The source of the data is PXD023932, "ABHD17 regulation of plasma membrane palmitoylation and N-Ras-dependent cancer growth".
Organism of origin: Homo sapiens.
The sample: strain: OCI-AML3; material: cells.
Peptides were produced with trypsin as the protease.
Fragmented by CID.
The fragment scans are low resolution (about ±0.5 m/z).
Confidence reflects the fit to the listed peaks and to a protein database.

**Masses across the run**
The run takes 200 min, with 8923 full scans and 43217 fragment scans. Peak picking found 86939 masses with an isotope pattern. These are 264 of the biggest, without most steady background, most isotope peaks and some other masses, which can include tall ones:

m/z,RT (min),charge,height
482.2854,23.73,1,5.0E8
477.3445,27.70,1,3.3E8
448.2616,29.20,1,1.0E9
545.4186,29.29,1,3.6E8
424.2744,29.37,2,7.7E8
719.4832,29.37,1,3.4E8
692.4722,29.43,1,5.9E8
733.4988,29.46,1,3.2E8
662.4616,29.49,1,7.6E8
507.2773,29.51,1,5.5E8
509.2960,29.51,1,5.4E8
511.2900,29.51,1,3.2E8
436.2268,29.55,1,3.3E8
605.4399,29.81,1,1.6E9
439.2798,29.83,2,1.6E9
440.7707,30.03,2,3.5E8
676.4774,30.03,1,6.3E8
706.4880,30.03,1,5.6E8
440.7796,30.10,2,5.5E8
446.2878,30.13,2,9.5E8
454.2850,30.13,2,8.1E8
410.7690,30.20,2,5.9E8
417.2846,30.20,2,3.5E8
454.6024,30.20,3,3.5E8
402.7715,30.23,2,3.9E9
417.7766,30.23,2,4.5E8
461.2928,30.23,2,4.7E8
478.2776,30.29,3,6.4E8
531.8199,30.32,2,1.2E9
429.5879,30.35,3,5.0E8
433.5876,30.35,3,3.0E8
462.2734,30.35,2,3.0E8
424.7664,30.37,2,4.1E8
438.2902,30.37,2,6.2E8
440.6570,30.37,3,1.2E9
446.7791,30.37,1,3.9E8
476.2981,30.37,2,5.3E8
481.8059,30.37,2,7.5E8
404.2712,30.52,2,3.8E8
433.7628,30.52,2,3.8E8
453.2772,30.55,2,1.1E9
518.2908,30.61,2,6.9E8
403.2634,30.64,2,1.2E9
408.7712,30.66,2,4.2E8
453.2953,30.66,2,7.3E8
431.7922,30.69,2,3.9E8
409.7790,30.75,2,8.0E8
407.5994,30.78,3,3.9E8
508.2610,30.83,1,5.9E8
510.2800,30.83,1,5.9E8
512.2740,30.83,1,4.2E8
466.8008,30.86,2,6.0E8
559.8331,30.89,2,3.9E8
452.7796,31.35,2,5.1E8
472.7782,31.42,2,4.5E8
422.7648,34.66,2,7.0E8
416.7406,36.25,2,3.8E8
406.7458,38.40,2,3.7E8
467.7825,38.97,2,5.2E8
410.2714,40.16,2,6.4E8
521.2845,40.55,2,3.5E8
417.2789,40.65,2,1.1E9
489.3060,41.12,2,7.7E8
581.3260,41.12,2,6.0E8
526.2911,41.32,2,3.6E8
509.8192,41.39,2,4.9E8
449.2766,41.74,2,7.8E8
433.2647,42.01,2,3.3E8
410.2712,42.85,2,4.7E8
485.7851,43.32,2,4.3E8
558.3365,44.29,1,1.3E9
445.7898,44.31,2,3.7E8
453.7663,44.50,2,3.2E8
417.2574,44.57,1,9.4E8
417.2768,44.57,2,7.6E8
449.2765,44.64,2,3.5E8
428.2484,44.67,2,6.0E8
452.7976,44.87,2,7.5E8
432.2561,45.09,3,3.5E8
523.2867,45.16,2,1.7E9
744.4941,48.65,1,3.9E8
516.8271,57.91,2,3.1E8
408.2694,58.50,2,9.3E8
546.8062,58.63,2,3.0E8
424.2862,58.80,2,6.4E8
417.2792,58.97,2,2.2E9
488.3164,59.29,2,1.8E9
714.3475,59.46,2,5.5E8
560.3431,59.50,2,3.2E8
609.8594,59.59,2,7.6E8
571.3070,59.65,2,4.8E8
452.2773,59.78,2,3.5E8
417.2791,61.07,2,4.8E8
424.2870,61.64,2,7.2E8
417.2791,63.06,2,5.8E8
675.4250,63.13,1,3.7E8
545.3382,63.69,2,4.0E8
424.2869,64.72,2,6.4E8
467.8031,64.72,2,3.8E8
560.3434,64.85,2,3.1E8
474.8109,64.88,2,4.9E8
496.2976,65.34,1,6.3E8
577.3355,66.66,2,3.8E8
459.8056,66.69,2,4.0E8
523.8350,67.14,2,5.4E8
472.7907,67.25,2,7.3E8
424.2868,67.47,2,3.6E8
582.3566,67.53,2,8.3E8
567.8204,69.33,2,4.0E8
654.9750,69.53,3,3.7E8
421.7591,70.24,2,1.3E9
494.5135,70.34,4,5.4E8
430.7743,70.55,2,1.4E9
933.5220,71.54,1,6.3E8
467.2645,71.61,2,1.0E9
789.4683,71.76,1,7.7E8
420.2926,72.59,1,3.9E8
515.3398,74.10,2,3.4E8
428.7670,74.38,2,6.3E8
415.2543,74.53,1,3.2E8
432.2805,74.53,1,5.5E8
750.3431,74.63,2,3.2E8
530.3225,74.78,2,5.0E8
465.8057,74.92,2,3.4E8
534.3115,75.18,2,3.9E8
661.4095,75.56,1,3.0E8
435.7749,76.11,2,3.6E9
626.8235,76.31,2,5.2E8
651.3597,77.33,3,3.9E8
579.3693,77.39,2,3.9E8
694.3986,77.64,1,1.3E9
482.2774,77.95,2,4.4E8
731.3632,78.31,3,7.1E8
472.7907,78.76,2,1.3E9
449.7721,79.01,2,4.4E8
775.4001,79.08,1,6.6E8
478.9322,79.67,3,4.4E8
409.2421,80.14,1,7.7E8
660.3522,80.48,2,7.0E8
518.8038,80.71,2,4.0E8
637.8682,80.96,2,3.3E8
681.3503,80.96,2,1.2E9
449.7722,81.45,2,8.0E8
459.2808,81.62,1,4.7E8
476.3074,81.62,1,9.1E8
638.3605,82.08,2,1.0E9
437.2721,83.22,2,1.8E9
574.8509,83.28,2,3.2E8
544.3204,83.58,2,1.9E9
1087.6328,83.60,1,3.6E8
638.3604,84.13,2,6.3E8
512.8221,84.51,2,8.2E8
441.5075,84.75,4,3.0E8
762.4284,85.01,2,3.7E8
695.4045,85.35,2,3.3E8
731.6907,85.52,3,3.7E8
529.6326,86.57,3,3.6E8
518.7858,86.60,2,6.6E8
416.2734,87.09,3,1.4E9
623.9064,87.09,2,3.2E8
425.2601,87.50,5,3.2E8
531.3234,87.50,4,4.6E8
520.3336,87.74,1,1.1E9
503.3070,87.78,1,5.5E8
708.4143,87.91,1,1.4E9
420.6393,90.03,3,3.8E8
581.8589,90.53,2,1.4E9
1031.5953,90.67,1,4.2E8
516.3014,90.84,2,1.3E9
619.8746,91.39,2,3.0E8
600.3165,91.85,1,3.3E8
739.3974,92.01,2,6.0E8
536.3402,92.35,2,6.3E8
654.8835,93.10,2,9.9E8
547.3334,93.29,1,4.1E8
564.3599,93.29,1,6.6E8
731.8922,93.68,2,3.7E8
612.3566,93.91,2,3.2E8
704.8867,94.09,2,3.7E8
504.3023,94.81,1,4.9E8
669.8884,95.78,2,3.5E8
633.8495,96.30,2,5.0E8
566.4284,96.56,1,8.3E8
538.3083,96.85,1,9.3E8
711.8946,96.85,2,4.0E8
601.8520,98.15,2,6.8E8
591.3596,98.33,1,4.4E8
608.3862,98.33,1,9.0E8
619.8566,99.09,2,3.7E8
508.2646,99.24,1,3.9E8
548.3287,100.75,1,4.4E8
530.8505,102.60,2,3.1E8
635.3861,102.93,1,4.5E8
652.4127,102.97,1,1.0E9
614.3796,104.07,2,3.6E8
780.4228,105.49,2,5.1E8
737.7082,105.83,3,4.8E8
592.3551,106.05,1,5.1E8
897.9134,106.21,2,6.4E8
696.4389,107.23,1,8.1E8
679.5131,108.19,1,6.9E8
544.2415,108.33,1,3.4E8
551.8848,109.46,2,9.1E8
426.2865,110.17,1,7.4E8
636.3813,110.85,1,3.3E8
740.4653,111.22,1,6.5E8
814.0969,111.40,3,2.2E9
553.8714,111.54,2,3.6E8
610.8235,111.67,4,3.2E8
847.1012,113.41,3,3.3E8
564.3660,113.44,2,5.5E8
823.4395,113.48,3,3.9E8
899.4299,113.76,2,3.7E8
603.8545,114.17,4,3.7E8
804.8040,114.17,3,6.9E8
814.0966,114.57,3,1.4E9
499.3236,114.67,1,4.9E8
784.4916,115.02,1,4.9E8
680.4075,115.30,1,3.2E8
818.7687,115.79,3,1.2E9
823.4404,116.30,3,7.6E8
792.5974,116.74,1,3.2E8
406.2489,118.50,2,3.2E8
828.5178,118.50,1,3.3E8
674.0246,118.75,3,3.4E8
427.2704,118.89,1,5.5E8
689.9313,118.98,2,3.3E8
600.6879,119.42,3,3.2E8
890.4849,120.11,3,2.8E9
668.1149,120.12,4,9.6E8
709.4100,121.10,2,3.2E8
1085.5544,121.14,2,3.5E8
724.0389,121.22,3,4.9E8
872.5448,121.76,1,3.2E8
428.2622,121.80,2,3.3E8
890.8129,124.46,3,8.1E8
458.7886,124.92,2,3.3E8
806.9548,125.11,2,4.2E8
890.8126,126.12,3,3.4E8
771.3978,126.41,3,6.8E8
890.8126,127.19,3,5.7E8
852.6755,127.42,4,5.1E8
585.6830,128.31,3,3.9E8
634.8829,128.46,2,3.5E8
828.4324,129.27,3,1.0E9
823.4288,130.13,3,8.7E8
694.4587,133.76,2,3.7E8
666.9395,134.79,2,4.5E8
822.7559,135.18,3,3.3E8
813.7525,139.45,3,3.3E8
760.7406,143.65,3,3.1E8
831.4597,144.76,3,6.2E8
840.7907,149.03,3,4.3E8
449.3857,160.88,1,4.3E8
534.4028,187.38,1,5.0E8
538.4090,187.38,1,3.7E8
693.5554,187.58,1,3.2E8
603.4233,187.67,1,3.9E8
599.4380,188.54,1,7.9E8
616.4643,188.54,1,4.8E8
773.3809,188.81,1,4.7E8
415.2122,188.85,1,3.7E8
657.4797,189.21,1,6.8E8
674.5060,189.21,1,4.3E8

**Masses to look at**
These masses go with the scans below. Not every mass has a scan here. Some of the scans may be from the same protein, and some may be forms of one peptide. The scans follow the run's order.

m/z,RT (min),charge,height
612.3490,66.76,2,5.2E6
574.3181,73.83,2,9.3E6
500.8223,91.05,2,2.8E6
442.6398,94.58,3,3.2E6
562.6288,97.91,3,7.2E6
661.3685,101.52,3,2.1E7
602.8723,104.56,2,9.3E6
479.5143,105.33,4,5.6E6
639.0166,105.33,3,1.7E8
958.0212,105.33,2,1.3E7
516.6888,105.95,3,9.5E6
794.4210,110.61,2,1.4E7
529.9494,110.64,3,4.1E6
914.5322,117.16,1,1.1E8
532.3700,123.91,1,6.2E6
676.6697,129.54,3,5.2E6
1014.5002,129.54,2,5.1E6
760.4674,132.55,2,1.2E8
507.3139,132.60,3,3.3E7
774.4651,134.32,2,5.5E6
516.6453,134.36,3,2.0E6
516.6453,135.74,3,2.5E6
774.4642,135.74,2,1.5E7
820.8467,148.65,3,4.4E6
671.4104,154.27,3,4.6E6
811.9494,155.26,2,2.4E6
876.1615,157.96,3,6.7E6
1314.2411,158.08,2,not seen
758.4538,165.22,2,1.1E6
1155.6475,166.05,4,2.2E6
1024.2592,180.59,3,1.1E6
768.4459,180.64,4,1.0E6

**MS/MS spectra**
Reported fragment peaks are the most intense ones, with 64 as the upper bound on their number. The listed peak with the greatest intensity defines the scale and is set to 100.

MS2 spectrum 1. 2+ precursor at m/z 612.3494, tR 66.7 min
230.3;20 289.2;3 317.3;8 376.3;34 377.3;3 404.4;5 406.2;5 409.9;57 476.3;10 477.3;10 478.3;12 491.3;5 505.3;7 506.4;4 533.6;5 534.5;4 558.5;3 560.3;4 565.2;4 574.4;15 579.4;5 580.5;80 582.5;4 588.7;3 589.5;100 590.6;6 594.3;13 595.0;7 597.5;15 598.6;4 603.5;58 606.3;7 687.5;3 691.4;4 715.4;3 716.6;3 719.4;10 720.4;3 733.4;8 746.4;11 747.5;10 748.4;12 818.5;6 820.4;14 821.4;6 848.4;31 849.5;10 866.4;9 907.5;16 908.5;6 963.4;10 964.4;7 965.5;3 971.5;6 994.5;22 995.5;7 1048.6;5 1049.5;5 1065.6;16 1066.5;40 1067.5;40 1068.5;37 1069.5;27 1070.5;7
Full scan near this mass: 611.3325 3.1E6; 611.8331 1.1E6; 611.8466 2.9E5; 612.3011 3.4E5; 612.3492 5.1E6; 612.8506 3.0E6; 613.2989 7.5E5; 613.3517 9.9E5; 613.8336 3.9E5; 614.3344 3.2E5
Peak identities: 289.2 is a1, 317.3 is b1, 376.3 is y1, 377.3 is y1 iso1, 404.4 is b2, 491.3 is b3, 505.3 is y2, 603.5 is p-18^2, 606.3 is b4, 691.4 is a5, 715.4 is y4-18, 719.4 is b5, 720.4 is b5 iso1, 733.4 is y4, 820.4 is y5, 821.4 is y5 iso1, 848.4 is b6, 849.5 is b6 iso1, 907.5 is y6, 908.5 is y6 iso1
Proposed peptide: (tmt)-SSSDLEK(tmt)
Estimated confidence: high, 85%
Lower-ranked matches: (tmt)-SSSVEEK(tmt) - very low, 10%
Another sequence also explains some of the peaks.
Source protein: Inactive tyrosine-protein kinase PRAG1 (PRAG1, Q86YV5)

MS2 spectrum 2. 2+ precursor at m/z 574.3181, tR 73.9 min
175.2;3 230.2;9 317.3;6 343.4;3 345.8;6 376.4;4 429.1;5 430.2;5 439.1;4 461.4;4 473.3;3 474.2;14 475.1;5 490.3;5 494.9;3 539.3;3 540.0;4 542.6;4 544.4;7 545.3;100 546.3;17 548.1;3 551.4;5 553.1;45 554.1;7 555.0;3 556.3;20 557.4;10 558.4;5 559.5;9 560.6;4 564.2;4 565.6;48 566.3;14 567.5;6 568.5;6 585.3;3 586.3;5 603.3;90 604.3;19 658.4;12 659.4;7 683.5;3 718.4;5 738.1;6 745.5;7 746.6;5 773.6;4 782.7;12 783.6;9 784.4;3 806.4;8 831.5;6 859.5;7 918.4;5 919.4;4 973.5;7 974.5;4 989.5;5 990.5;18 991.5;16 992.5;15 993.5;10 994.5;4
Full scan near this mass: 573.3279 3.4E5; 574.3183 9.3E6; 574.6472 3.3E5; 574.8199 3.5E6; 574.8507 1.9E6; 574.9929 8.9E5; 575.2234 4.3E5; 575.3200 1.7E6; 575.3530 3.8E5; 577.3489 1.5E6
Peak identities: 175.2 is y1, 317.3 is b1, 473.3 is y4-17, 490.3 is y4, 545.3 is b3, 546.3 is b3 iso1, 565.6 is p-18^2, 585.3 is y5-18, 586.3 is y5-17, 603.3 is y5, 604.3 is y5 iso1, 658.4 is b4, 718.4 is y6, 745.5 is b5, 746.6 is b5 iso1, 859.5 is b6, 973.5 is b7, 974.5 is b7 iso1
Proposed peptide: (tmt)-SLDLSNNR
Estimated confidence: very high, 99%
Lower-ranked matches: none
Source protein: Toll-like receptor 2 (TLR2, O60603)

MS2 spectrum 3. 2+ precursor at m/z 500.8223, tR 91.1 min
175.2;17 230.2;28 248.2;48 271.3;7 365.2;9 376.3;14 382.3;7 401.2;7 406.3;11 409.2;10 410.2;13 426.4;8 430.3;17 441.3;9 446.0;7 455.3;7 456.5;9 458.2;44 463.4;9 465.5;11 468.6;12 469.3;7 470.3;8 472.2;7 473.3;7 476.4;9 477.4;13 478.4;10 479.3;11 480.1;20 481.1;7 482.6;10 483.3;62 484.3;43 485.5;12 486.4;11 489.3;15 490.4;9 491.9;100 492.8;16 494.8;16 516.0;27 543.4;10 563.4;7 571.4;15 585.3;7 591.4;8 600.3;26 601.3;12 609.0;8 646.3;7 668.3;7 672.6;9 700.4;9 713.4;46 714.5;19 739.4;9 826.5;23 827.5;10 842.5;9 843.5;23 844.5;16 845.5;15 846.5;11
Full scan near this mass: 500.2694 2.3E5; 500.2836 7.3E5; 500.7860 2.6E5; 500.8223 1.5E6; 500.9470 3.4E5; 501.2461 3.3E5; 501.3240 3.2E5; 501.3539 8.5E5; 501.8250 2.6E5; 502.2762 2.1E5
Peak identities: 175.2 is y1, 271.3 is y2-17, 401.2 is y3, 430.3 is b2, 441.3 is y4-17, 458.2 is y4, 491.9 is p-18^2, 543.4 is b3, 571.4 is y5, 600.3 is b4, 601.3 is b4 iso1, 713.4 is b5, 714.5 is b5 iso1, 826.5 is b6, 827.5 is b6 iso1
Proposed peptide: (tmt)-EALGLLR
Estimated confidence: high, 85%
Lower-ranked matches: another sequence or form - very low, 15%
Source protein: Zinc finger protein 444 (ZNF444, Q8N0Y2)

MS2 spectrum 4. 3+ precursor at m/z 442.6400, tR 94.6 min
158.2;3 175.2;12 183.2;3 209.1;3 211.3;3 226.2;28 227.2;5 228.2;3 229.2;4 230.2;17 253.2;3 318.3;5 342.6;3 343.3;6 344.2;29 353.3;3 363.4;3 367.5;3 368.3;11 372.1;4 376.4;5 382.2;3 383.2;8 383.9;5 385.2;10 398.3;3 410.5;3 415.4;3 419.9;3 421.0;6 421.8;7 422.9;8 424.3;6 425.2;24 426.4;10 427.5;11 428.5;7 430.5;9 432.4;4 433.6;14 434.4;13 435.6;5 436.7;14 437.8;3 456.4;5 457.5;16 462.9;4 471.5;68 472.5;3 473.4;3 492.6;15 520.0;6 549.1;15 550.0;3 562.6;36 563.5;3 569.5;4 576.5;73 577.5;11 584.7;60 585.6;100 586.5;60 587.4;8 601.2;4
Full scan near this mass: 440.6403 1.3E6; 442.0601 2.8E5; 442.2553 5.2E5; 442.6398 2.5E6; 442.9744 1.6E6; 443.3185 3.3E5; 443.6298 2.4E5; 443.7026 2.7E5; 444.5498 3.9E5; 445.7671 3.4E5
Peak identities: 175.2 is y1, 343.3 is b1, 368.3 is y3-17, 385.2 is y3, 436.7 is p-18^3, 456.4 is b2, 471.5 is b4^2, 492.6 is y6^2, 576.5 is b6^2
Proposed peptide: (tmt)-LLQK(tmt)PLR
Estimated confidence: very high, 99%
Lower-ranked matches: none
Source protein: C-type mannose receptor 2 (MRC2, Q9UBG0)

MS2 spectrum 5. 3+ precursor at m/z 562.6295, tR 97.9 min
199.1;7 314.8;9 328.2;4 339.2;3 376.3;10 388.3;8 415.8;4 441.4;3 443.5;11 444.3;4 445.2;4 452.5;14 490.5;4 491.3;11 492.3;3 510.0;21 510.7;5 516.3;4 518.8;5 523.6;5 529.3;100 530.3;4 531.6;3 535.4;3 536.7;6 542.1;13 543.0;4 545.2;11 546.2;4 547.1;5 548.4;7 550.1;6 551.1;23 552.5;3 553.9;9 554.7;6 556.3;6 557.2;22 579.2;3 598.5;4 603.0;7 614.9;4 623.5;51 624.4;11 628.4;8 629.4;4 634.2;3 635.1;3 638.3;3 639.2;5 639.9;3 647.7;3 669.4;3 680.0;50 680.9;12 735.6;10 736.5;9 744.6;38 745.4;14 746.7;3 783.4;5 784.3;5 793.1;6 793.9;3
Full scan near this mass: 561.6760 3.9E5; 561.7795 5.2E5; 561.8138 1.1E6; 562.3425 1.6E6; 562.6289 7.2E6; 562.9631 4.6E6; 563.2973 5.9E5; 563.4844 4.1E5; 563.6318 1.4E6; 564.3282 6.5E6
Peak identities: 199.1 is b2, 314.8 is y3^2, 328.2 is b3, 376.3 is y1, 441.4 is b4, 452.5 is y5^2, 491.3 is y2, 492.3 is y2 iso1, 510.0 is y6^2, 529.3 is y11^3, 623.5 is y8^2, 628.4 is y3, 680.0 is y9^2, 735.6 is y10-18^2, 744.6 is y10^2, 783.4 is b7
Proposed peptide: TPELNLDQFHDK(tmt)
Estimated confidence: very high, 99%
Lower-ranked matches: none
Source protein: Calnexin (CANX, P27824)

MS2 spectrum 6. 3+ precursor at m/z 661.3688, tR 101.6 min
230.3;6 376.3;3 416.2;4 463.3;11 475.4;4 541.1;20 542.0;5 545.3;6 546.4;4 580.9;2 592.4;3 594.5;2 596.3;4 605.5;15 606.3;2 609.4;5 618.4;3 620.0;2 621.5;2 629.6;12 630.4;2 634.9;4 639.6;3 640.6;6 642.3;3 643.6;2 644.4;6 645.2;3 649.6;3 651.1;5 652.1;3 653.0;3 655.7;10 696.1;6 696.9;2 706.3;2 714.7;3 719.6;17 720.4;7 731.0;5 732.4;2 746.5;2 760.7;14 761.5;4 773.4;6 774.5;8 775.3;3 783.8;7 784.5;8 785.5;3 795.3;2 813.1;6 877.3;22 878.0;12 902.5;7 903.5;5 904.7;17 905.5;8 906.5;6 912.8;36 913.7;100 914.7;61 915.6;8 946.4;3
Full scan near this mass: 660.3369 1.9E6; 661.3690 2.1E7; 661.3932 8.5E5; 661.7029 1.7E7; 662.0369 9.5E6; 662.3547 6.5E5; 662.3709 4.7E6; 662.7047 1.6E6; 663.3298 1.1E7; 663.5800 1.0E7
Peak identities: 376.3 is y1, 416.2 is b1, 463.3 is y2, 541.1 is y5^2, 545.3 is b2, 592.4 is y3, 605.5 is y6^2, 644.4 is b3, 655.7 is p-18^3, 719.6 is y8^2, 760.7 is b8^2, 773.4 is b4, 902.5 is b5
Proposed peptide: (tmt)-WEVEEMK(tmt)ESK(tmt)
Estimated confidence: very high, 99%
Lower-ranked matches: none
Source protein: Calnexin (CANX, P27824)

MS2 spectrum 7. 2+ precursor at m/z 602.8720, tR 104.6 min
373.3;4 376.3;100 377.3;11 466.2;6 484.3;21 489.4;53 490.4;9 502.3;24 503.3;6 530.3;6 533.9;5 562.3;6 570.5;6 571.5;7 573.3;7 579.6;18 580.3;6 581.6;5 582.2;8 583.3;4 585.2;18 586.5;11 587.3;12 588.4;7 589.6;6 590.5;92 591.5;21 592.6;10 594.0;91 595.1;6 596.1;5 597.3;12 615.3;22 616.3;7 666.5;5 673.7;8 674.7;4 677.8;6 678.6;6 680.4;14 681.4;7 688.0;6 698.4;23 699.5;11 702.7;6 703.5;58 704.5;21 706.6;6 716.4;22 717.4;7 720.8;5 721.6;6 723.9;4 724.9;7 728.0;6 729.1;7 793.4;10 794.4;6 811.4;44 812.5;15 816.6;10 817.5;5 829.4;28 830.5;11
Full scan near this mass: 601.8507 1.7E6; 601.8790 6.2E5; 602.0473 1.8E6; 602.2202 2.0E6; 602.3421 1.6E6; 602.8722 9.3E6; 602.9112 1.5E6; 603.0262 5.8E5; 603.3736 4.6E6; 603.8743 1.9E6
Peak identities: 376.3 is y1, 377.3 is y1 iso1, 484.3 is b5-18, 489.4 is y2, 490.4 is y2 iso1, 502.3 is b5, 503.3 is b5 iso1, 587.3 is a6, 590.5 is y3, 591.5 is y3 iso1, 594.0 is p-18^2, 597.3 is b6-18, 615.3 is b6, 616.3 is b6 iso1, 698.4 is b7-18, 699.5 is b7-18 iso1, 703.5 is y4, 704.5 is y4 iso1, 716.4 is b7, 717.4 is b7 iso1, 811.4 is b8-18, 812.5 is b8-18 iso1, 816.6 is y5, 817.5 is y5 iso1, 829.4 is b8, 830.5 is b8 iso1
Proposed peptide: TGETLLTLK(tmt)
Estimated confidence: very high, 99%
Lower-ranked matches: none
Source protein: Toll-like receptor 2 (TLR2, O60603)

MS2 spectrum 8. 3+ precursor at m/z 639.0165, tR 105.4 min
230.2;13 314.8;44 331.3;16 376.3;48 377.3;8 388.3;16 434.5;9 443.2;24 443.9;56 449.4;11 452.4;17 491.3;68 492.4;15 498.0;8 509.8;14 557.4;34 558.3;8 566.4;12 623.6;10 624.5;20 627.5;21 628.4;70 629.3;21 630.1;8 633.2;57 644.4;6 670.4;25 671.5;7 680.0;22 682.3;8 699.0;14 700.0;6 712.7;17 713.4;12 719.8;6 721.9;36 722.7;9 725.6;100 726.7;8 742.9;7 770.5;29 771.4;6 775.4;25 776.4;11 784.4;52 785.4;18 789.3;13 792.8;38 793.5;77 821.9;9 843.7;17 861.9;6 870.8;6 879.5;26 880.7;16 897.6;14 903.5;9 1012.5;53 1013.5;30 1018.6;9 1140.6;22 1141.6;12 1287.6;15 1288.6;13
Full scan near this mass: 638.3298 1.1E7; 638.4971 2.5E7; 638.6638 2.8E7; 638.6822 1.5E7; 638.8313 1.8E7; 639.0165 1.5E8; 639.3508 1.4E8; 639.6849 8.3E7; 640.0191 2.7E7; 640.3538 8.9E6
Compared with scan 5, the neutral mass is about 229.16 Da heavier. The peaks in common include that scan's y1, y2, y3, y3^2, y5^2, y6^2, y8^2 and y9^2. Shifted by that mass: that scan's b3 to 557.4, b4 to 670.4, b7 to 1012.5.
Peak identities: 314.8 is y3^2, 331.3 is b1, 376.3 is y1, 377.3 is y1 iso1, 388.3 is y4^2, 449.4 is b6^2, 452.4 is y5^2, 491.3 is y2, 492.4 is y2 iso1, 498.0 is b7-18^2, 509.8 is y6^2, 557.4 is b3, 558.3 is b3 iso1, 566.4 is y7^2, 623.6 is y8^2, 628.4 is y3, 629.3 is y3 iso1, 633.2 is p-18^3, 644.4 is b9^2, 670.4 is b4, 671.5 is b4 iso1, 680.0 is y9^2, 712.7 is b10^2, 770.5 is b11^2, 775.4 is y4, 776.4 is y4 iso1, 784.4 is b5, 785.4 is b5 iso1, 792.8 is y11^2, 879.5 is b6-18, 880.7 is b6-18 iso1, 897.6 is b6, 903.5 is y5, 1012.5 is b7, 1013.5 is b7 iso1, 1018.6 is y6, 1140.6 is b8, 1141.6 is b8 iso1, 1287.6 is b9, 1288.6 is b9 iso1
Proposed peptide: (tmt)-TPELNLDQFHDK(tmt)
Estimated confidence: very high, 99%
Lower-ranked matches: none
Source protein: Calnexin (CANX, P27824)

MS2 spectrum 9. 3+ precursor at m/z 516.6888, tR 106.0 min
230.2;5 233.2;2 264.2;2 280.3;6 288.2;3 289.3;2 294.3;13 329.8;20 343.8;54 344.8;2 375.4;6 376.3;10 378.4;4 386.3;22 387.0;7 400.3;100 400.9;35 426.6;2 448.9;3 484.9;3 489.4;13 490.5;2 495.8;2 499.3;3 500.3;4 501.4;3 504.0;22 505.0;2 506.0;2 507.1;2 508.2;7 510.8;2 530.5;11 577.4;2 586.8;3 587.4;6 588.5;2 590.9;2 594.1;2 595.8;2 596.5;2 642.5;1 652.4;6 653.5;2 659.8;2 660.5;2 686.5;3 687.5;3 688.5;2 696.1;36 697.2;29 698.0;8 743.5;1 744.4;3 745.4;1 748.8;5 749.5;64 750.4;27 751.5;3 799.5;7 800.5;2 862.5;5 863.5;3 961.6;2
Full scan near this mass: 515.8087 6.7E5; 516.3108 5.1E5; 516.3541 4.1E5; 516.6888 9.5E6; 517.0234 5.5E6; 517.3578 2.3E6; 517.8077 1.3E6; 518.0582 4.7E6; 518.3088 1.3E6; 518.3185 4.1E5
Peak identities: 294.3 is b1^2, 343.8 is b2^2, 375.4 is y4^2, 376.3 is y1, 400.3 is b3^2, 448.9 is b4^2, 489.4 is y2, 490.5 is y2 iso1, 530.5 is b5^2, 587.4 is b1, 588.5 is b1 iso1, 652.4 is y3, 653.5 is y3 iso1, 686.5 is b2, 749.5 is y4, 750.4 is y4 iso1, 799.5 is b3, 800.5 is b3 iso1, 862.5 is y5, 863.5 is y5 iso1
Proposed peptide: (tmt)-K(tmt)VLPYLK(tmt)
Estimated confidence: very high, 99%
Lower-ranked matches: none
Source protein: Tumor necrosis factor receptor superfamily member 10B (TNFRSF10B, O14763)

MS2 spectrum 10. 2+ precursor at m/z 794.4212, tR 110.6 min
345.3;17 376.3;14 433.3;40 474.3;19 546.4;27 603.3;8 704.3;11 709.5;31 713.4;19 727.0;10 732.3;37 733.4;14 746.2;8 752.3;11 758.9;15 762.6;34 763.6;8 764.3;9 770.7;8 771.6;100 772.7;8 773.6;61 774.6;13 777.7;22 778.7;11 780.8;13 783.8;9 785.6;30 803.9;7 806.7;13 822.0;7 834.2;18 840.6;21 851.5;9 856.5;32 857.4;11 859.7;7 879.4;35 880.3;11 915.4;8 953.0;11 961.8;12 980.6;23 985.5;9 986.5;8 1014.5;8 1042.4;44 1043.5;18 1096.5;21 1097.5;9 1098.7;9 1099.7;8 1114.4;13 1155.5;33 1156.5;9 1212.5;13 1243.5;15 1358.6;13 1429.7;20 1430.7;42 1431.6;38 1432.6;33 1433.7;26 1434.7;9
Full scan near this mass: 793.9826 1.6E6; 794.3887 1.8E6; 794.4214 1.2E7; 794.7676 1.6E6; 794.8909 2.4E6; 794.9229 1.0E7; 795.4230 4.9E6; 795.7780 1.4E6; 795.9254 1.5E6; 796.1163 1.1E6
Peak identities: 345.3 is b1, 376.3 is y1, 433.3 is y2, 474.3 is b2, 546.4 is y3, 603.3 is b3, 704.3 is a4, 709.5 is y4, 732.3 is b4, 733.4 is b4 iso1, 785.6 is p-18^2, 856.5 is y5, 857.4 is y5 iso1, 879.4 is b5, 880.3 is b5 iso1, 985.5 is y6, 1014.5 is a6, 1042.4 is b6, 1043.5 is b6 iso1, 1155.5 is b7, 1156.5 is b7 iso1, 1212.5 is b8, 1243.5 is y8
Proposed peptide: (tmt)-DET(fo)EFYLGK(tmt)
Estimated confidence: high, 90%
Lower-ranked matches: none
Source protein: Large ribosomal subunit protein eL33 (RPL35A, P18077)

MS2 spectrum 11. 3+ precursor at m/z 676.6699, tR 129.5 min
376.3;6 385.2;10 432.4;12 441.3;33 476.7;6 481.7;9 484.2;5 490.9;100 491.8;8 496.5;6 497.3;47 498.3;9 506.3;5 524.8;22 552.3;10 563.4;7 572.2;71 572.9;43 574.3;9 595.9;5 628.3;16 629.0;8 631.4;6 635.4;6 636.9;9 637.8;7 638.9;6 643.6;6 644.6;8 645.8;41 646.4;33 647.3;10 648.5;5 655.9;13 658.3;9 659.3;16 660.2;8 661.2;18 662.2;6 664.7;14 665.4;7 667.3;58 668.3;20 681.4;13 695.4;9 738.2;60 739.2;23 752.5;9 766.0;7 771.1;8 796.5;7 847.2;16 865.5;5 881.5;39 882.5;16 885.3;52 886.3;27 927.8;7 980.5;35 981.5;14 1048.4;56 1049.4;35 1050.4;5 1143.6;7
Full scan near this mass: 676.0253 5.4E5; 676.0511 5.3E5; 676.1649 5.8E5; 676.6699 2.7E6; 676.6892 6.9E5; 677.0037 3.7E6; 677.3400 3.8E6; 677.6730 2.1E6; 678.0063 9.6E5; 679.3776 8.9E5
Peak identities: 441.3 is b7^2, 481.7 is b8-18^2, 490.9 is b8^2, 497.3 is b3, 498.3 is b3 iso1, 524.8 is y8^2, 552.3 is y4, 563.4 is b9-18^2, 572.2 is b9^2, 574.3 is y9^2, 636.9 is b10-18^2, 645.8 is b10^2, 658.3 is y11-18^2, 667.3 is y5 or y11^2, 681.4 is b11^2, 695.4 is b5, 738.2 is y6, 739.2 is y6 iso1, 752.5 is b6, 796.5 is b13^2, 881.5 is b7, 882.5 is b7 iso1, 885.3 is y7, 886.3 is y7 iso1, 980.5 is b8, 981.5 is b8 iso1, 1048.4 is y8, 1049.4 is y8 iso1, 1143.6 is b9
Proposed peptide: (tmt)-APVPTGEVYFADS(fo)FDR
Estimated confidence: high, 85%
Lower-ranked matches: another sequence or form - very low, 15%
Source protein: Calnexin (CANX, P27824)

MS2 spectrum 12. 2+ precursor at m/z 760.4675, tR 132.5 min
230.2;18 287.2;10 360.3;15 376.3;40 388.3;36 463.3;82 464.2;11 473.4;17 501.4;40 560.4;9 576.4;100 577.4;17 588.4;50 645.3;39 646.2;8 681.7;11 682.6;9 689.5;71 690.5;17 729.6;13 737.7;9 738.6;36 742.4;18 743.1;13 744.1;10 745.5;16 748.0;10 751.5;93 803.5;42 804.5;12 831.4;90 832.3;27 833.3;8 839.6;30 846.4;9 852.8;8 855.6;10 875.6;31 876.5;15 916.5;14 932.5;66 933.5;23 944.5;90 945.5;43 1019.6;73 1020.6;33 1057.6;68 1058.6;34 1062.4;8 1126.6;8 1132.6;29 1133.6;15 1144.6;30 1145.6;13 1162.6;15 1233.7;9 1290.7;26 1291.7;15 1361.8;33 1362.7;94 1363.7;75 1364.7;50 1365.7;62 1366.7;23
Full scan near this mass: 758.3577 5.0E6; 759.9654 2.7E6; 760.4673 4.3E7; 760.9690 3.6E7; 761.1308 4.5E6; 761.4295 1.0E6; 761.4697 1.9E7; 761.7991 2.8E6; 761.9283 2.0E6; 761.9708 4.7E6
Peak identities: 287.2 is b1, 360.3 is a2, 376.3 is y1, 388.3 is b2, 463.3 is y2, 464.2 is y2 iso1, 473.4 is a3, 501.4 is b3, 560.4 is a4, 576.4 is y3, 577.4 is y3 iso1, 588.4 is b4, 645.3 is b5, 646.2 is b5 iso1, 689.5 is y4, 690.5 is y4 iso1, 751.5 is p-18^2, 831.4 is b6, 832.3 is b6 iso1, 875.6 is y5, 876.5 is y5 iso1, 916.5 is a7, 932.5 is y6, 933.5 is y6 iso1, 944.5 is b7, 945.5 is b7 iso1, 1019.6 is y7, 1020.6 is y7 iso1, 1057.6 is b8, 1058.6 is b8 iso1, 1126.6 is b9-18, 1132.6 is y8, 1133.6 is y8 iso1, 1144.6 is b9, 1145.6 is b9 iso1, 1233.7 is y9
Proposed peptide: (tmt)-GTLSGWILSK(tmt)
Estimated confidence: very high, 99%
Lower-ranked matches: none
Source protein: Calnexin (CANX, P27824)

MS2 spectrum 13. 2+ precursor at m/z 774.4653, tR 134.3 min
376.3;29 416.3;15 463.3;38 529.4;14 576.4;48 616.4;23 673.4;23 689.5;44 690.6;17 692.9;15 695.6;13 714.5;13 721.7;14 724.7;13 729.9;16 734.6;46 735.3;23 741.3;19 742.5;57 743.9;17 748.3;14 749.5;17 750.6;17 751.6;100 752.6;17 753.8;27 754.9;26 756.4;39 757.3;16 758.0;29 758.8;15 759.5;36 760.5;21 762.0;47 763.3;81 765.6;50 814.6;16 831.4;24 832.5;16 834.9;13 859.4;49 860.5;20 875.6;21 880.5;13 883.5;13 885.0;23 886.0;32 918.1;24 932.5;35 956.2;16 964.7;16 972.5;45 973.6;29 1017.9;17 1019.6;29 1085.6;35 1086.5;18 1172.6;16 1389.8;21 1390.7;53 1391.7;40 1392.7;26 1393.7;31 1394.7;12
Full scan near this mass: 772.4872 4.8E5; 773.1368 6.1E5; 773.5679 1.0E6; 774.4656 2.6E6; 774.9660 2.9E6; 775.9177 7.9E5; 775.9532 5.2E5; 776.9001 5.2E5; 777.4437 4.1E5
Against scan 12, this peptide measures about 28.00 Da heavier. Recurring here: that scan's y1, y2, y3, y4, y5, y6 and y7. Moved by the same mass: that scan's b2 to 416.3, b3 to 529.4, b4 to 616.4, b5 to 673.4, b6 to 859.4.
Peak identities: 376.3 is y1, 416.3 is b2, 463.3 is y2, 529.4 is b3, 576.4 is y3, 616.4 is b4, 673.4 is b5, 689.5 is y4, 690.6 is y4 iso1, 765.6 is p-18^2, 831.4 is a6, 859.4 is b6, 860.5 is b6 iso1, 875.6 is y5, 932.5 is y6, 972.5 is b7, 973.6 is b7 iso1, 1019.6 is y7, 1085.6 is b8, 1086.5 is b8 iso1, 1172.6 is b9
Proposed peptide: (tmt)-GT(fo)LSGWILSK(tmt)
Estimated confidence: high, 90%
Lower-ranked matches: none
Source protein: Calnexin (CANX, P27824)

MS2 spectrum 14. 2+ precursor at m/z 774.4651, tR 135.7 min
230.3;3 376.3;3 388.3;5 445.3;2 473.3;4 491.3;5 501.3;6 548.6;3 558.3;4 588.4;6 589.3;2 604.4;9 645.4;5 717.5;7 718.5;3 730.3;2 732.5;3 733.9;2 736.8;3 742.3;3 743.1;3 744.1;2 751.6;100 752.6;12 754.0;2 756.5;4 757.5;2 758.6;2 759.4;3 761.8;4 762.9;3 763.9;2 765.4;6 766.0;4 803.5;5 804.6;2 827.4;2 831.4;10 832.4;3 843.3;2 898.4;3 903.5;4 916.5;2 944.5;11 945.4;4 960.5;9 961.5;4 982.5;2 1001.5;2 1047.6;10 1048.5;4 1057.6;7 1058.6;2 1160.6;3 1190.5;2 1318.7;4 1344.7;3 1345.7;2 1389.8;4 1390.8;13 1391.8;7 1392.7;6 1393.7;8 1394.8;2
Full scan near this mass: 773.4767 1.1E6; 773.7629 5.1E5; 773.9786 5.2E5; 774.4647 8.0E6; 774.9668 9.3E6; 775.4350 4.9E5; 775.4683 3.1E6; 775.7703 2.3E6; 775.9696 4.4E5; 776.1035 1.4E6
Against scan 12, this peptide measures about 28.00 Da heavier. Shared peaks include that scan's b2, b3, b4, b5, b6, b7, b8 and y1. Shifted by that mass: that scan's y2 to 491.3, y3 to 604.4, y4 to 717.5, y5 to 903.5, y6 to 960.5.
Peak identities: 376.3 is y1, 388.3 is b2, 491.3 is y2, 501.3 is b3, 588.4 is b4, 589.3 is b4 iso1, 604.4 is y3, 645.4 is b5, 717.5 is y4, 718.5 is y4 iso1, 765.4 is p-18^2, 803.5 is a6, 831.4 is b6, 832.4 is b6 iso1, 903.5 is y5, 916.5 is a7, 944.5 is b7, 945.4 is b7 iso1, 960.5 is y6, 961.5 is y6 iso1, 1047.6 is y7, 1048.5 is y7 iso1, 1057.6 is b8, 1058.6 is b8 iso1, 1160.6 is y8
Proposed peptide: (tmt)-GTLSGWILS(fo)K(tmt)
Estimated confidence: high, 90%
Lower-ranked matches: none
Source protein: Calnexin (CANX, P27824)

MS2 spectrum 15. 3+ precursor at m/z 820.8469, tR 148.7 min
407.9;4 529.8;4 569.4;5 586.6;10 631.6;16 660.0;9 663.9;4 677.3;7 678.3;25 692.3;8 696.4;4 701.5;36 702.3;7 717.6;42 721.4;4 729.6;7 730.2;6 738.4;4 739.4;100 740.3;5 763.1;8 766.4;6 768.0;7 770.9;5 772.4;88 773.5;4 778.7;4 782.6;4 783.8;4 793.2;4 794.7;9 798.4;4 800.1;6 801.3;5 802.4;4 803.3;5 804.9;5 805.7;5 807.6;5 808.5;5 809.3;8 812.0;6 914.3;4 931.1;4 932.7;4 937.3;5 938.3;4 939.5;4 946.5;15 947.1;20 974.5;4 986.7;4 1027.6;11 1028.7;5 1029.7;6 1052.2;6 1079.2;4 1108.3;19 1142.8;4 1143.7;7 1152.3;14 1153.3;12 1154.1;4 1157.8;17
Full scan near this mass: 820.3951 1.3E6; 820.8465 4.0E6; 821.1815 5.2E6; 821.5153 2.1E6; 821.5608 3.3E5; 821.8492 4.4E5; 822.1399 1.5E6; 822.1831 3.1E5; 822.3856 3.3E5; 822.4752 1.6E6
Peak identities: 569.4 is y5, 586.6 is b6^2, 631.6 is b10^3, 660.0 is b7^2, 701.5 is b12^3 or y10^2, 717.6 is b8^2, 739.4 is b13^3, 768.0 is b9^2, 772.4 is b14^3, 946.5 is b10^2, 1027.6 is y7, 1028.7 is y7 iso1, 1108.3 is b13^2, 1142.8 is y8, 1157.8 is b14^2
Proposed peptide: (tmt)-LNK(tmt)PFLFDTK(tmt)PLIVQ
Estimated confidence: very high, 99%
Lower-ranked matches: none
Source protein: Calnexin (CANX, P27824)

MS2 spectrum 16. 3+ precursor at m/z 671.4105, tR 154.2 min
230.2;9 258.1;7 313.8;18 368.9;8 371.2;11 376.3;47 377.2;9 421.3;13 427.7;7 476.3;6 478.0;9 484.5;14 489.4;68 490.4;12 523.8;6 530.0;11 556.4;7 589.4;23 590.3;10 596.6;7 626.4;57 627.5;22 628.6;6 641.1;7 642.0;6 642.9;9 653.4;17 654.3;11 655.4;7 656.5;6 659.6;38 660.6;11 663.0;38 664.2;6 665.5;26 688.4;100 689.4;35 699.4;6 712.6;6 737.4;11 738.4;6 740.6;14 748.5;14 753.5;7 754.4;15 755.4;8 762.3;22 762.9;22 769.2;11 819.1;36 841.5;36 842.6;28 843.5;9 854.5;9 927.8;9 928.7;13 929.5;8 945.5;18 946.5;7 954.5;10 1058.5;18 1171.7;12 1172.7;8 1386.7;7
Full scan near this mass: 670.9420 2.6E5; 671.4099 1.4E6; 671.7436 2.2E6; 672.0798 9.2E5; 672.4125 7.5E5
Peak identities: 313.8 is y3^2, 376.3 is y1, 377.2 is y1 iso1, 421.3 is y5^2, 476.3 is b2, 478.0 is y6^2, 489.4 is y2, 490.4 is y2 iso1, 530.0 is b7^2, 589.4 is b3, 590.3 is b3 iso1, 626.4 is y3, 627.5 is y3 iso1, 663.0 is y9^2, 665.5 is p-18^3, 688.4 is b4, 689.4 is b4 iso1, 712.6 is y10^2, 737.4 is y4-17, 738.4 is y4-17 iso1, 753.5 is b11-18^2, 754.4 is y4, 755.4 is y4 iso1, 762.3 is b11^2, 769.2 is y11^2, 819.1 is b12^2, 841.5 is y5, 945.5 is b6, 946.5 is b6 iso1, 954.5 is y6, 1058.5 is b7, 1171.7 is b8, 1172.7 is b8 iso1, 1386.7 is b10
Proposed peptide: (tmt)-VFLVPC(cam)LLSQHLK(tmt)
Estimated confidence: very high, 99%
Lower-ranked matches: none
Source protein: Toll-like receptor 2 (TLR2, O60603)

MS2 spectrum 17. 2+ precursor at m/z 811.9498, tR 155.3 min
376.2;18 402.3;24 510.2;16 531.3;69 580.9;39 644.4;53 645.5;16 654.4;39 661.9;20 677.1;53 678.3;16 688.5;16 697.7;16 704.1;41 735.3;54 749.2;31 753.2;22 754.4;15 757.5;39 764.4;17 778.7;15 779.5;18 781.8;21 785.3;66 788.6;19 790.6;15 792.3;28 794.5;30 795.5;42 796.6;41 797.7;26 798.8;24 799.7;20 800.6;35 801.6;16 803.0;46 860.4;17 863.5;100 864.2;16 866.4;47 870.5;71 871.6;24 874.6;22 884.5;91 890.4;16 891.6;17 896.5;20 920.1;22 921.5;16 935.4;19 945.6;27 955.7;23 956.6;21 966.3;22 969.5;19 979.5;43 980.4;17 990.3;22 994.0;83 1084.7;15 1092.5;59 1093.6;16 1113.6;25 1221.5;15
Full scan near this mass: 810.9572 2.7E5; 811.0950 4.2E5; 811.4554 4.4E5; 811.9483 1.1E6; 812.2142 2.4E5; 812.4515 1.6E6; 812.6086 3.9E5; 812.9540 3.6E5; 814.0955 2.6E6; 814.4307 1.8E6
Peak identities: 376.2 is y1, 688.5 is y4, 749.2 is b4, 803.0 is p-18^2, 874.6 is y5, 935.4 is b5, 945.6 is y6
Proposed peptide: (tmt)-MMWAWLQAK(tmt)
Estimated confidence: low, 50%
Lower-ranked matches: another sequence or form - low, 50%
Source protein: Toll-like receptor 2 (TLR2, O60603), if the peptide is right

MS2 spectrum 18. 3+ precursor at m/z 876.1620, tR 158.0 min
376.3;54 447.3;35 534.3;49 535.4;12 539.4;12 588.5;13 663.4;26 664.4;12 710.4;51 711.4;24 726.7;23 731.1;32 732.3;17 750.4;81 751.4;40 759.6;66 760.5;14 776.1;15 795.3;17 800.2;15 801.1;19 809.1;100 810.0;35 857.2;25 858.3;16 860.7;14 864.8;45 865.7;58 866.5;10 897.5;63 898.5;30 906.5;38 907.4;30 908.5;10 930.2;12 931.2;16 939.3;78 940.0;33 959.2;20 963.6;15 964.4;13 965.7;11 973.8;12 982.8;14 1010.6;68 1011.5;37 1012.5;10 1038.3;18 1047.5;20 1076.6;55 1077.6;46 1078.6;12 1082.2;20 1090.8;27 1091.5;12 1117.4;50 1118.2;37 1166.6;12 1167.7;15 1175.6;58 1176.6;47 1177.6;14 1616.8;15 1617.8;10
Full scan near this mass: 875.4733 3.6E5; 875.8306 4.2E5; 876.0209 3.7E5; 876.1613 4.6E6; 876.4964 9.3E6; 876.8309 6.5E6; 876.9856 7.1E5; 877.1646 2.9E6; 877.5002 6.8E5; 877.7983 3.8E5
Peak identities: 376.3 is y1, 447.3 is y2, 534.3 is y3, 535.4 is y3 iso1, 588.5 is b9^2, 663.4 is y4, 664.4 is y4 iso1, 710.4 is b4, 711.4 is b4 iso1, 726.7 is y12^2, 731.1 is b12^2, 750.4 is y5, 751.4 is y5 iso1, 759.6 is b13^2, 776.1 is y13^2, 800.2 is b14-18^2, 809.1 is b14^2, 865.7 is b15^2, 897.5 is y6, 898.5 is y6 iso1, 906.5 is b6, 930.2 is b16-18^2, 939.3 is b16^2, 959.2 is y17^2, 963.6 is b7, 973.8 is b17-18^2, 982.8 is b17^2, 1010.6 is y7, 1011.5 is y7 iso1, 1038.3 is b18-18^2, 1047.5 is b18^2, 1076.6 is b8, 1077.6 is b8 iso1, 1090.8 is b19^2, 1091.5 is y8-18, 1117.4 is b20-18^2, 1166.6 is y9, 1175.6 is b9, 1176.6 is b9 iso1, 1616.8 is b14, 1617.8 is b14 iso1
Proposed peptide: (tmt)-IFGYPVGIVGNNGVLFSESAK(tmt)
Estimated confidence: very high, 99%
Lower-ranked matches: none
Source protein: Methylcrotonoyl-CoA carboxylase beta chain, mitochondrial (MCCC2, Q9HCC0)

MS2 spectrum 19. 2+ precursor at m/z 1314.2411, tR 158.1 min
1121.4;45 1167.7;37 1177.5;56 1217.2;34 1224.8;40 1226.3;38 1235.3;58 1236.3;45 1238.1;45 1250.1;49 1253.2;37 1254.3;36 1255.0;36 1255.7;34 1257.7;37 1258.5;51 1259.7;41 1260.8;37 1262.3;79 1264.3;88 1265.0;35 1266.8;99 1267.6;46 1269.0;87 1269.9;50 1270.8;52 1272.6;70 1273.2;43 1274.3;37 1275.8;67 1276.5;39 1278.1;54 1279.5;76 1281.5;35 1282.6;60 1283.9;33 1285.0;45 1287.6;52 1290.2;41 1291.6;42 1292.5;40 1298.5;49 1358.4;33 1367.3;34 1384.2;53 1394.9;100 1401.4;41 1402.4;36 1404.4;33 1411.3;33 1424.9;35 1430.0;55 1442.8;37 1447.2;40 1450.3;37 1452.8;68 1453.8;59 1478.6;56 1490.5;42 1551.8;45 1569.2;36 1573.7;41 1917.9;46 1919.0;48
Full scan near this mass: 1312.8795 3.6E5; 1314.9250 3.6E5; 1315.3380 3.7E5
Peak identities: 1394.9 is y11
Proposed peptide: (tmt)-IFGYPVGIVGNNGVLFSESAK(tmt) isolated at M+1
Estimated confidence: very low, 30%
Lower-ranked matches: (tmt)-IFGYPVGIVGNN(deam)GVLFSESAK(tmt) - very low, 25%; another sequence or form - low, 45%
A deamidated peptide is hard to tell from a heavier isotope of the unmodified one.
Source protein: Methylcrotonoyl-CoA carboxylase beta chain, mitochondrial (MCCC2, Q9HCC0), if the peptide is right

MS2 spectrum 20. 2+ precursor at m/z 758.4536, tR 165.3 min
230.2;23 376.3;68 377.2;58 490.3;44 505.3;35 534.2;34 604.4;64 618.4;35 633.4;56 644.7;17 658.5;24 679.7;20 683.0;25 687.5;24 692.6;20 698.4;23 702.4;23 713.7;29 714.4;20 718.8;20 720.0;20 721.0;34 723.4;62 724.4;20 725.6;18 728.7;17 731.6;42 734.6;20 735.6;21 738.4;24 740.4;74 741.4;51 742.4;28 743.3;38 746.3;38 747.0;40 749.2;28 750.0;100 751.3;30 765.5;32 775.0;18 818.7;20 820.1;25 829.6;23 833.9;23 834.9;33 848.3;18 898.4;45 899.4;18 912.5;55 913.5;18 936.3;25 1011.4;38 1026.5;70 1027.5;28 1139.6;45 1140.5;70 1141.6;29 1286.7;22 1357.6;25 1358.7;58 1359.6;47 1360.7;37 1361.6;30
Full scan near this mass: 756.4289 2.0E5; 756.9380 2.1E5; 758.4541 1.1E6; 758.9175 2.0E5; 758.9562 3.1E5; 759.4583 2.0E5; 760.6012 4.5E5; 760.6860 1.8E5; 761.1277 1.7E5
Peak identities: 376.3 is y1, 490.3 is b2, 505.3 is y2, 604.4 is b3, 618.4 is y3, 751.3 is b4, 765.5 is y4, 898.4 is b5, 899.4 is b5 iso1, 912.5 is y5, 913.5 is y5 iso1, 1011.4 is b6, 1026.5 is y6, 1027.5 is y6 iso1, 1139.6 is y7, 1140.5 is b7, 1141.6 is b7 iso1
Proposed peptide: (tmt)-FLNFFLEK(tmt)
Estimated confidence: very high, 99%
Lower-ranked matches: none
Source protein: Mucolipin-2 (MCOLN2, Q8IZK6)

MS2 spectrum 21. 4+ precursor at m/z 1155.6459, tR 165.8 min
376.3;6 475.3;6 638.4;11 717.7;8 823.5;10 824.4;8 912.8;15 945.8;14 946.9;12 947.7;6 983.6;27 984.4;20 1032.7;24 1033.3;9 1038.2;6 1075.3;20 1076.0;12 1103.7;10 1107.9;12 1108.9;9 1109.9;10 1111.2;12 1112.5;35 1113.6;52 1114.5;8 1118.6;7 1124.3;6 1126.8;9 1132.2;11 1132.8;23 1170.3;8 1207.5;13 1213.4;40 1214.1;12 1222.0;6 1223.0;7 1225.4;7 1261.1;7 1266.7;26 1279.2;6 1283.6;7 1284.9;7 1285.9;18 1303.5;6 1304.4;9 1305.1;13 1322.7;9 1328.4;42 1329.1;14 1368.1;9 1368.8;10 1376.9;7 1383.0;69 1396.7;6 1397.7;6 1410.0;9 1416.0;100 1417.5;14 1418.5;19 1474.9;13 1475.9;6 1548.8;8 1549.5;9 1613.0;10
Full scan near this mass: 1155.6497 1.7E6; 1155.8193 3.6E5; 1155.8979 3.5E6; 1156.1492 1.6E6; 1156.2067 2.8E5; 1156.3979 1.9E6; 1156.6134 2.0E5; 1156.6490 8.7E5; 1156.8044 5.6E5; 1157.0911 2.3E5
Peak identities: 376.3 is y1, 475.3 is y2, 638.4 is y3, 717.7 is b8^2, 823.5 is y6, 983.6 is y7, 984.4 is y7 iso1, 1032.7 is b20^3, 1075.3 is b21^3, 1112.5 is y8, 1132.2 is b23^3, 1222.0 is b15^2, 1225.4 is y9, 1303.5 is b16^2, 1304.4 is b28^3, 1368.1 is b17^2, 1396.7 is y11, 1397.7 is y11 iso1, 1416.0 is b8-18, 1417.5 is b18^2
Proposed peptide: (tmt)-LNK(tmt)PFLFDTK(tmt)PLIVQYEVNFQNGIEC(cam)GGAYVK(tmt) isolated at M+1
Estimated confidence: low, 40%
Lower-ranked matches: (tmt)-LN(deam)K(tmt)PFLFDTK(tmt)PLIVQYEVNFQNGIEC(cam)GGAYVK(tmt) - very low, 20%; (tmt)-LNK(tmt)PFLFDTK(tmt)PLIVQYEVN(deam)FQNGIEC(cam)GGAYVK(tmt) - very low, 15%; (tmt)-LNK(tmt)PFLFDTK(tmt)PLIVQYEVNFQN(deam)GIEC(cam)GGAYVK(tmt) - very low, 5%; another sequence or form - very low, 20%
Source protein: Calnexin (CANX, P27824), if the peptide is right

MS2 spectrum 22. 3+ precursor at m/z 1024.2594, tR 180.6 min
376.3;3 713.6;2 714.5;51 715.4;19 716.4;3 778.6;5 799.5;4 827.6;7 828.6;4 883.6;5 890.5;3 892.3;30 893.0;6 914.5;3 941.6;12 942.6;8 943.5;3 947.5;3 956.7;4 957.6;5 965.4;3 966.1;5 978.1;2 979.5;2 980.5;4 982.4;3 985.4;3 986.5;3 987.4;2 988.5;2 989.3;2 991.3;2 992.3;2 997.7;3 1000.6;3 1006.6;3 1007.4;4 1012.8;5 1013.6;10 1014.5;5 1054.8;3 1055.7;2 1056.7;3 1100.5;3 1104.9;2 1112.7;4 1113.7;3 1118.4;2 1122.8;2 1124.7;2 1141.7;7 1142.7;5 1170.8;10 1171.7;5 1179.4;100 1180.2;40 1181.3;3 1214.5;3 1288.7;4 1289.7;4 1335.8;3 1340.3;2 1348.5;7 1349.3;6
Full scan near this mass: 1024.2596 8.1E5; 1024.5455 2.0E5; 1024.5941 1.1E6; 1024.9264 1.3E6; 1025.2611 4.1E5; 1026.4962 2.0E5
Peak identities: 376.3 is y1, 714.5 is y4, 715.4 is y4 iso1, 799.5 is b5, 827.6 is y5, 828.6 is y5 iso1, 892.3 is b14^2, 914.5 is b6, 941.6 is y6, 942.6 is y6 iso1, 1013.6 is b7, 1014.5 is b7 iso1, 1054.8 is y7, 1055.7 is y7 iso1, 1141.7 is y8, 1142.7 is y8 iso1, 1179.4 is b19^2, 1288.7 is y9, 1289.7 is y9 iso1
Proposed peptide: (tmt)-TLEILDVSNNNLNLFSLNLPQLK(tmt)
Estimated confidence: very high, 99%
Lower-ranked matches: none
Source protein: Toll-like receptor 2 (TLR2, O60603)

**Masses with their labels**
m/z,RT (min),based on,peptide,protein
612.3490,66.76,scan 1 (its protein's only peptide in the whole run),(tmt)-SSSDLEK(tmt),PRAG1 (rests on one peptide)
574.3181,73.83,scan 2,(tmt)-SLDLSNNR,TLR2
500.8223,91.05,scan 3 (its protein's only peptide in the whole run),(tmt)-EALGLLR,ZNF444 (rests on one peptide)
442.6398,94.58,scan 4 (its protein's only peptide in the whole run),(tmt)-LLQK(tmt)PLR,MRC2 (rests on one peptide)
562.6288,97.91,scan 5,TPELNLDQFHDK(tmt),CANX
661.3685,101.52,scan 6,(tmt)-WEVEEMK(tmt)ESK(tmt),CANX
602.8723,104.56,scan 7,TGETLLTLK(tmt),TLR2
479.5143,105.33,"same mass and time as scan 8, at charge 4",(tmt)-TPELNLDQFHDK(tmt),CANX
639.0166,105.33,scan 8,(tmt)-TPELNLDQFHDK(tmt),CANX
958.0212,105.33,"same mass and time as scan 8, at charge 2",(tmt)-TPELNLDQFHDK(tmt),CANX
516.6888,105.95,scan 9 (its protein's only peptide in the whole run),(tmt)-K(tmt)VLPYLK(tmt),TNFRSF10B (rests on one peptide)
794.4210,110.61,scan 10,(tmt)-DET(fo)EFYLGK(tmt),RPL35A
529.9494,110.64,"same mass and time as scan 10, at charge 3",(tmt)-DET(fo)EFYLGK(tmt),RPL35A
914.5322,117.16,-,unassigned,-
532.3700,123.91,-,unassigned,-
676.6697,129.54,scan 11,(tmt)-APVPTGEVYFADS(fo)FDR,CANX
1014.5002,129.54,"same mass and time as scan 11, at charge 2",(tmt)-APVPTGEVYFADS(fo)FDR,CANX
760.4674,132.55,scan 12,(tmt)-GTLSGWILSK(tmt),CANX
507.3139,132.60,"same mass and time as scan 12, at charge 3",(tmt)-GTLSGWILSK(tmt),CANX
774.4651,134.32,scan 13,(tmt)-GT(fo)LSGWILSK(tmt),CANX
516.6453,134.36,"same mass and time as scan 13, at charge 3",(tmt)-GT(fo)LSGWILSK(tmt),CANX
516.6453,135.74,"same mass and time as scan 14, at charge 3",(tmt)-GTLSGWILS(fo)K(tmt),CANX
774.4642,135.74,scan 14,(tmt)-GTLSGWILS(fo)K(tmt),CANX
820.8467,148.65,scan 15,(tmt)-LNK(tmt)PFLFDTK(tmt)PLIVQ,CANX
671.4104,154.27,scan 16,(tmt)-VFLVPC(cam)LLSQHLK(tmt),TLR2
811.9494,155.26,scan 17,(tmt)-MMWAWLQAK(tmt) (only a guess),"TLR2, if the peptide is right"
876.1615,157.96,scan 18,(tmt)-IFGYPVGIVGNNGVLFSESAK(tmt),MCCC2
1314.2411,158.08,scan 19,(tmt)-IFGYPVGIVGNNGVLFSESAK(tmt) isolated at M+1 (only a guess),"MCCC2, if the peptide is right"
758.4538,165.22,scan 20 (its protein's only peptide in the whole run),(tmt)-FLNFFLEK(tmt),MCOLN2 (rests on one peptide)
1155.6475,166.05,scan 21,(tmt)-LNK(tmt)PFLFDTK(tmt)PLIVQYEVNFQNGIEC(cam)GGAYVK(tmt) isolated at M+1 (only a guess),"CANX, if the peptide is right"
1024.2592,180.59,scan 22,(tmt)-TLEILDVSNNNLNLFSLNLPQLK(tmt),TLR2
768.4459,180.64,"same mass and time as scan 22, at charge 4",(tmt)-TLEILDVSNNNLNLFSLNLPQLK(tmt),TLR2

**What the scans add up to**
- Scans 2, 7, 16 and 22: 4 peptides of Toll-like receptor 2 (TLR2, O60603). These scans cover residues 56-63, 348-360, 405-413 and 458-480 of its 784 residues. Scan 17 may belong here too.
- Scans 5, 6, 8, 11, 12, 13, 14 and 15: 5 peptides of Calnexin (CANX, P27824). These scans cover residues 62-87, 104-113, 135-149 and 171-182 of its 592 residues. Scan 21 may belong here too.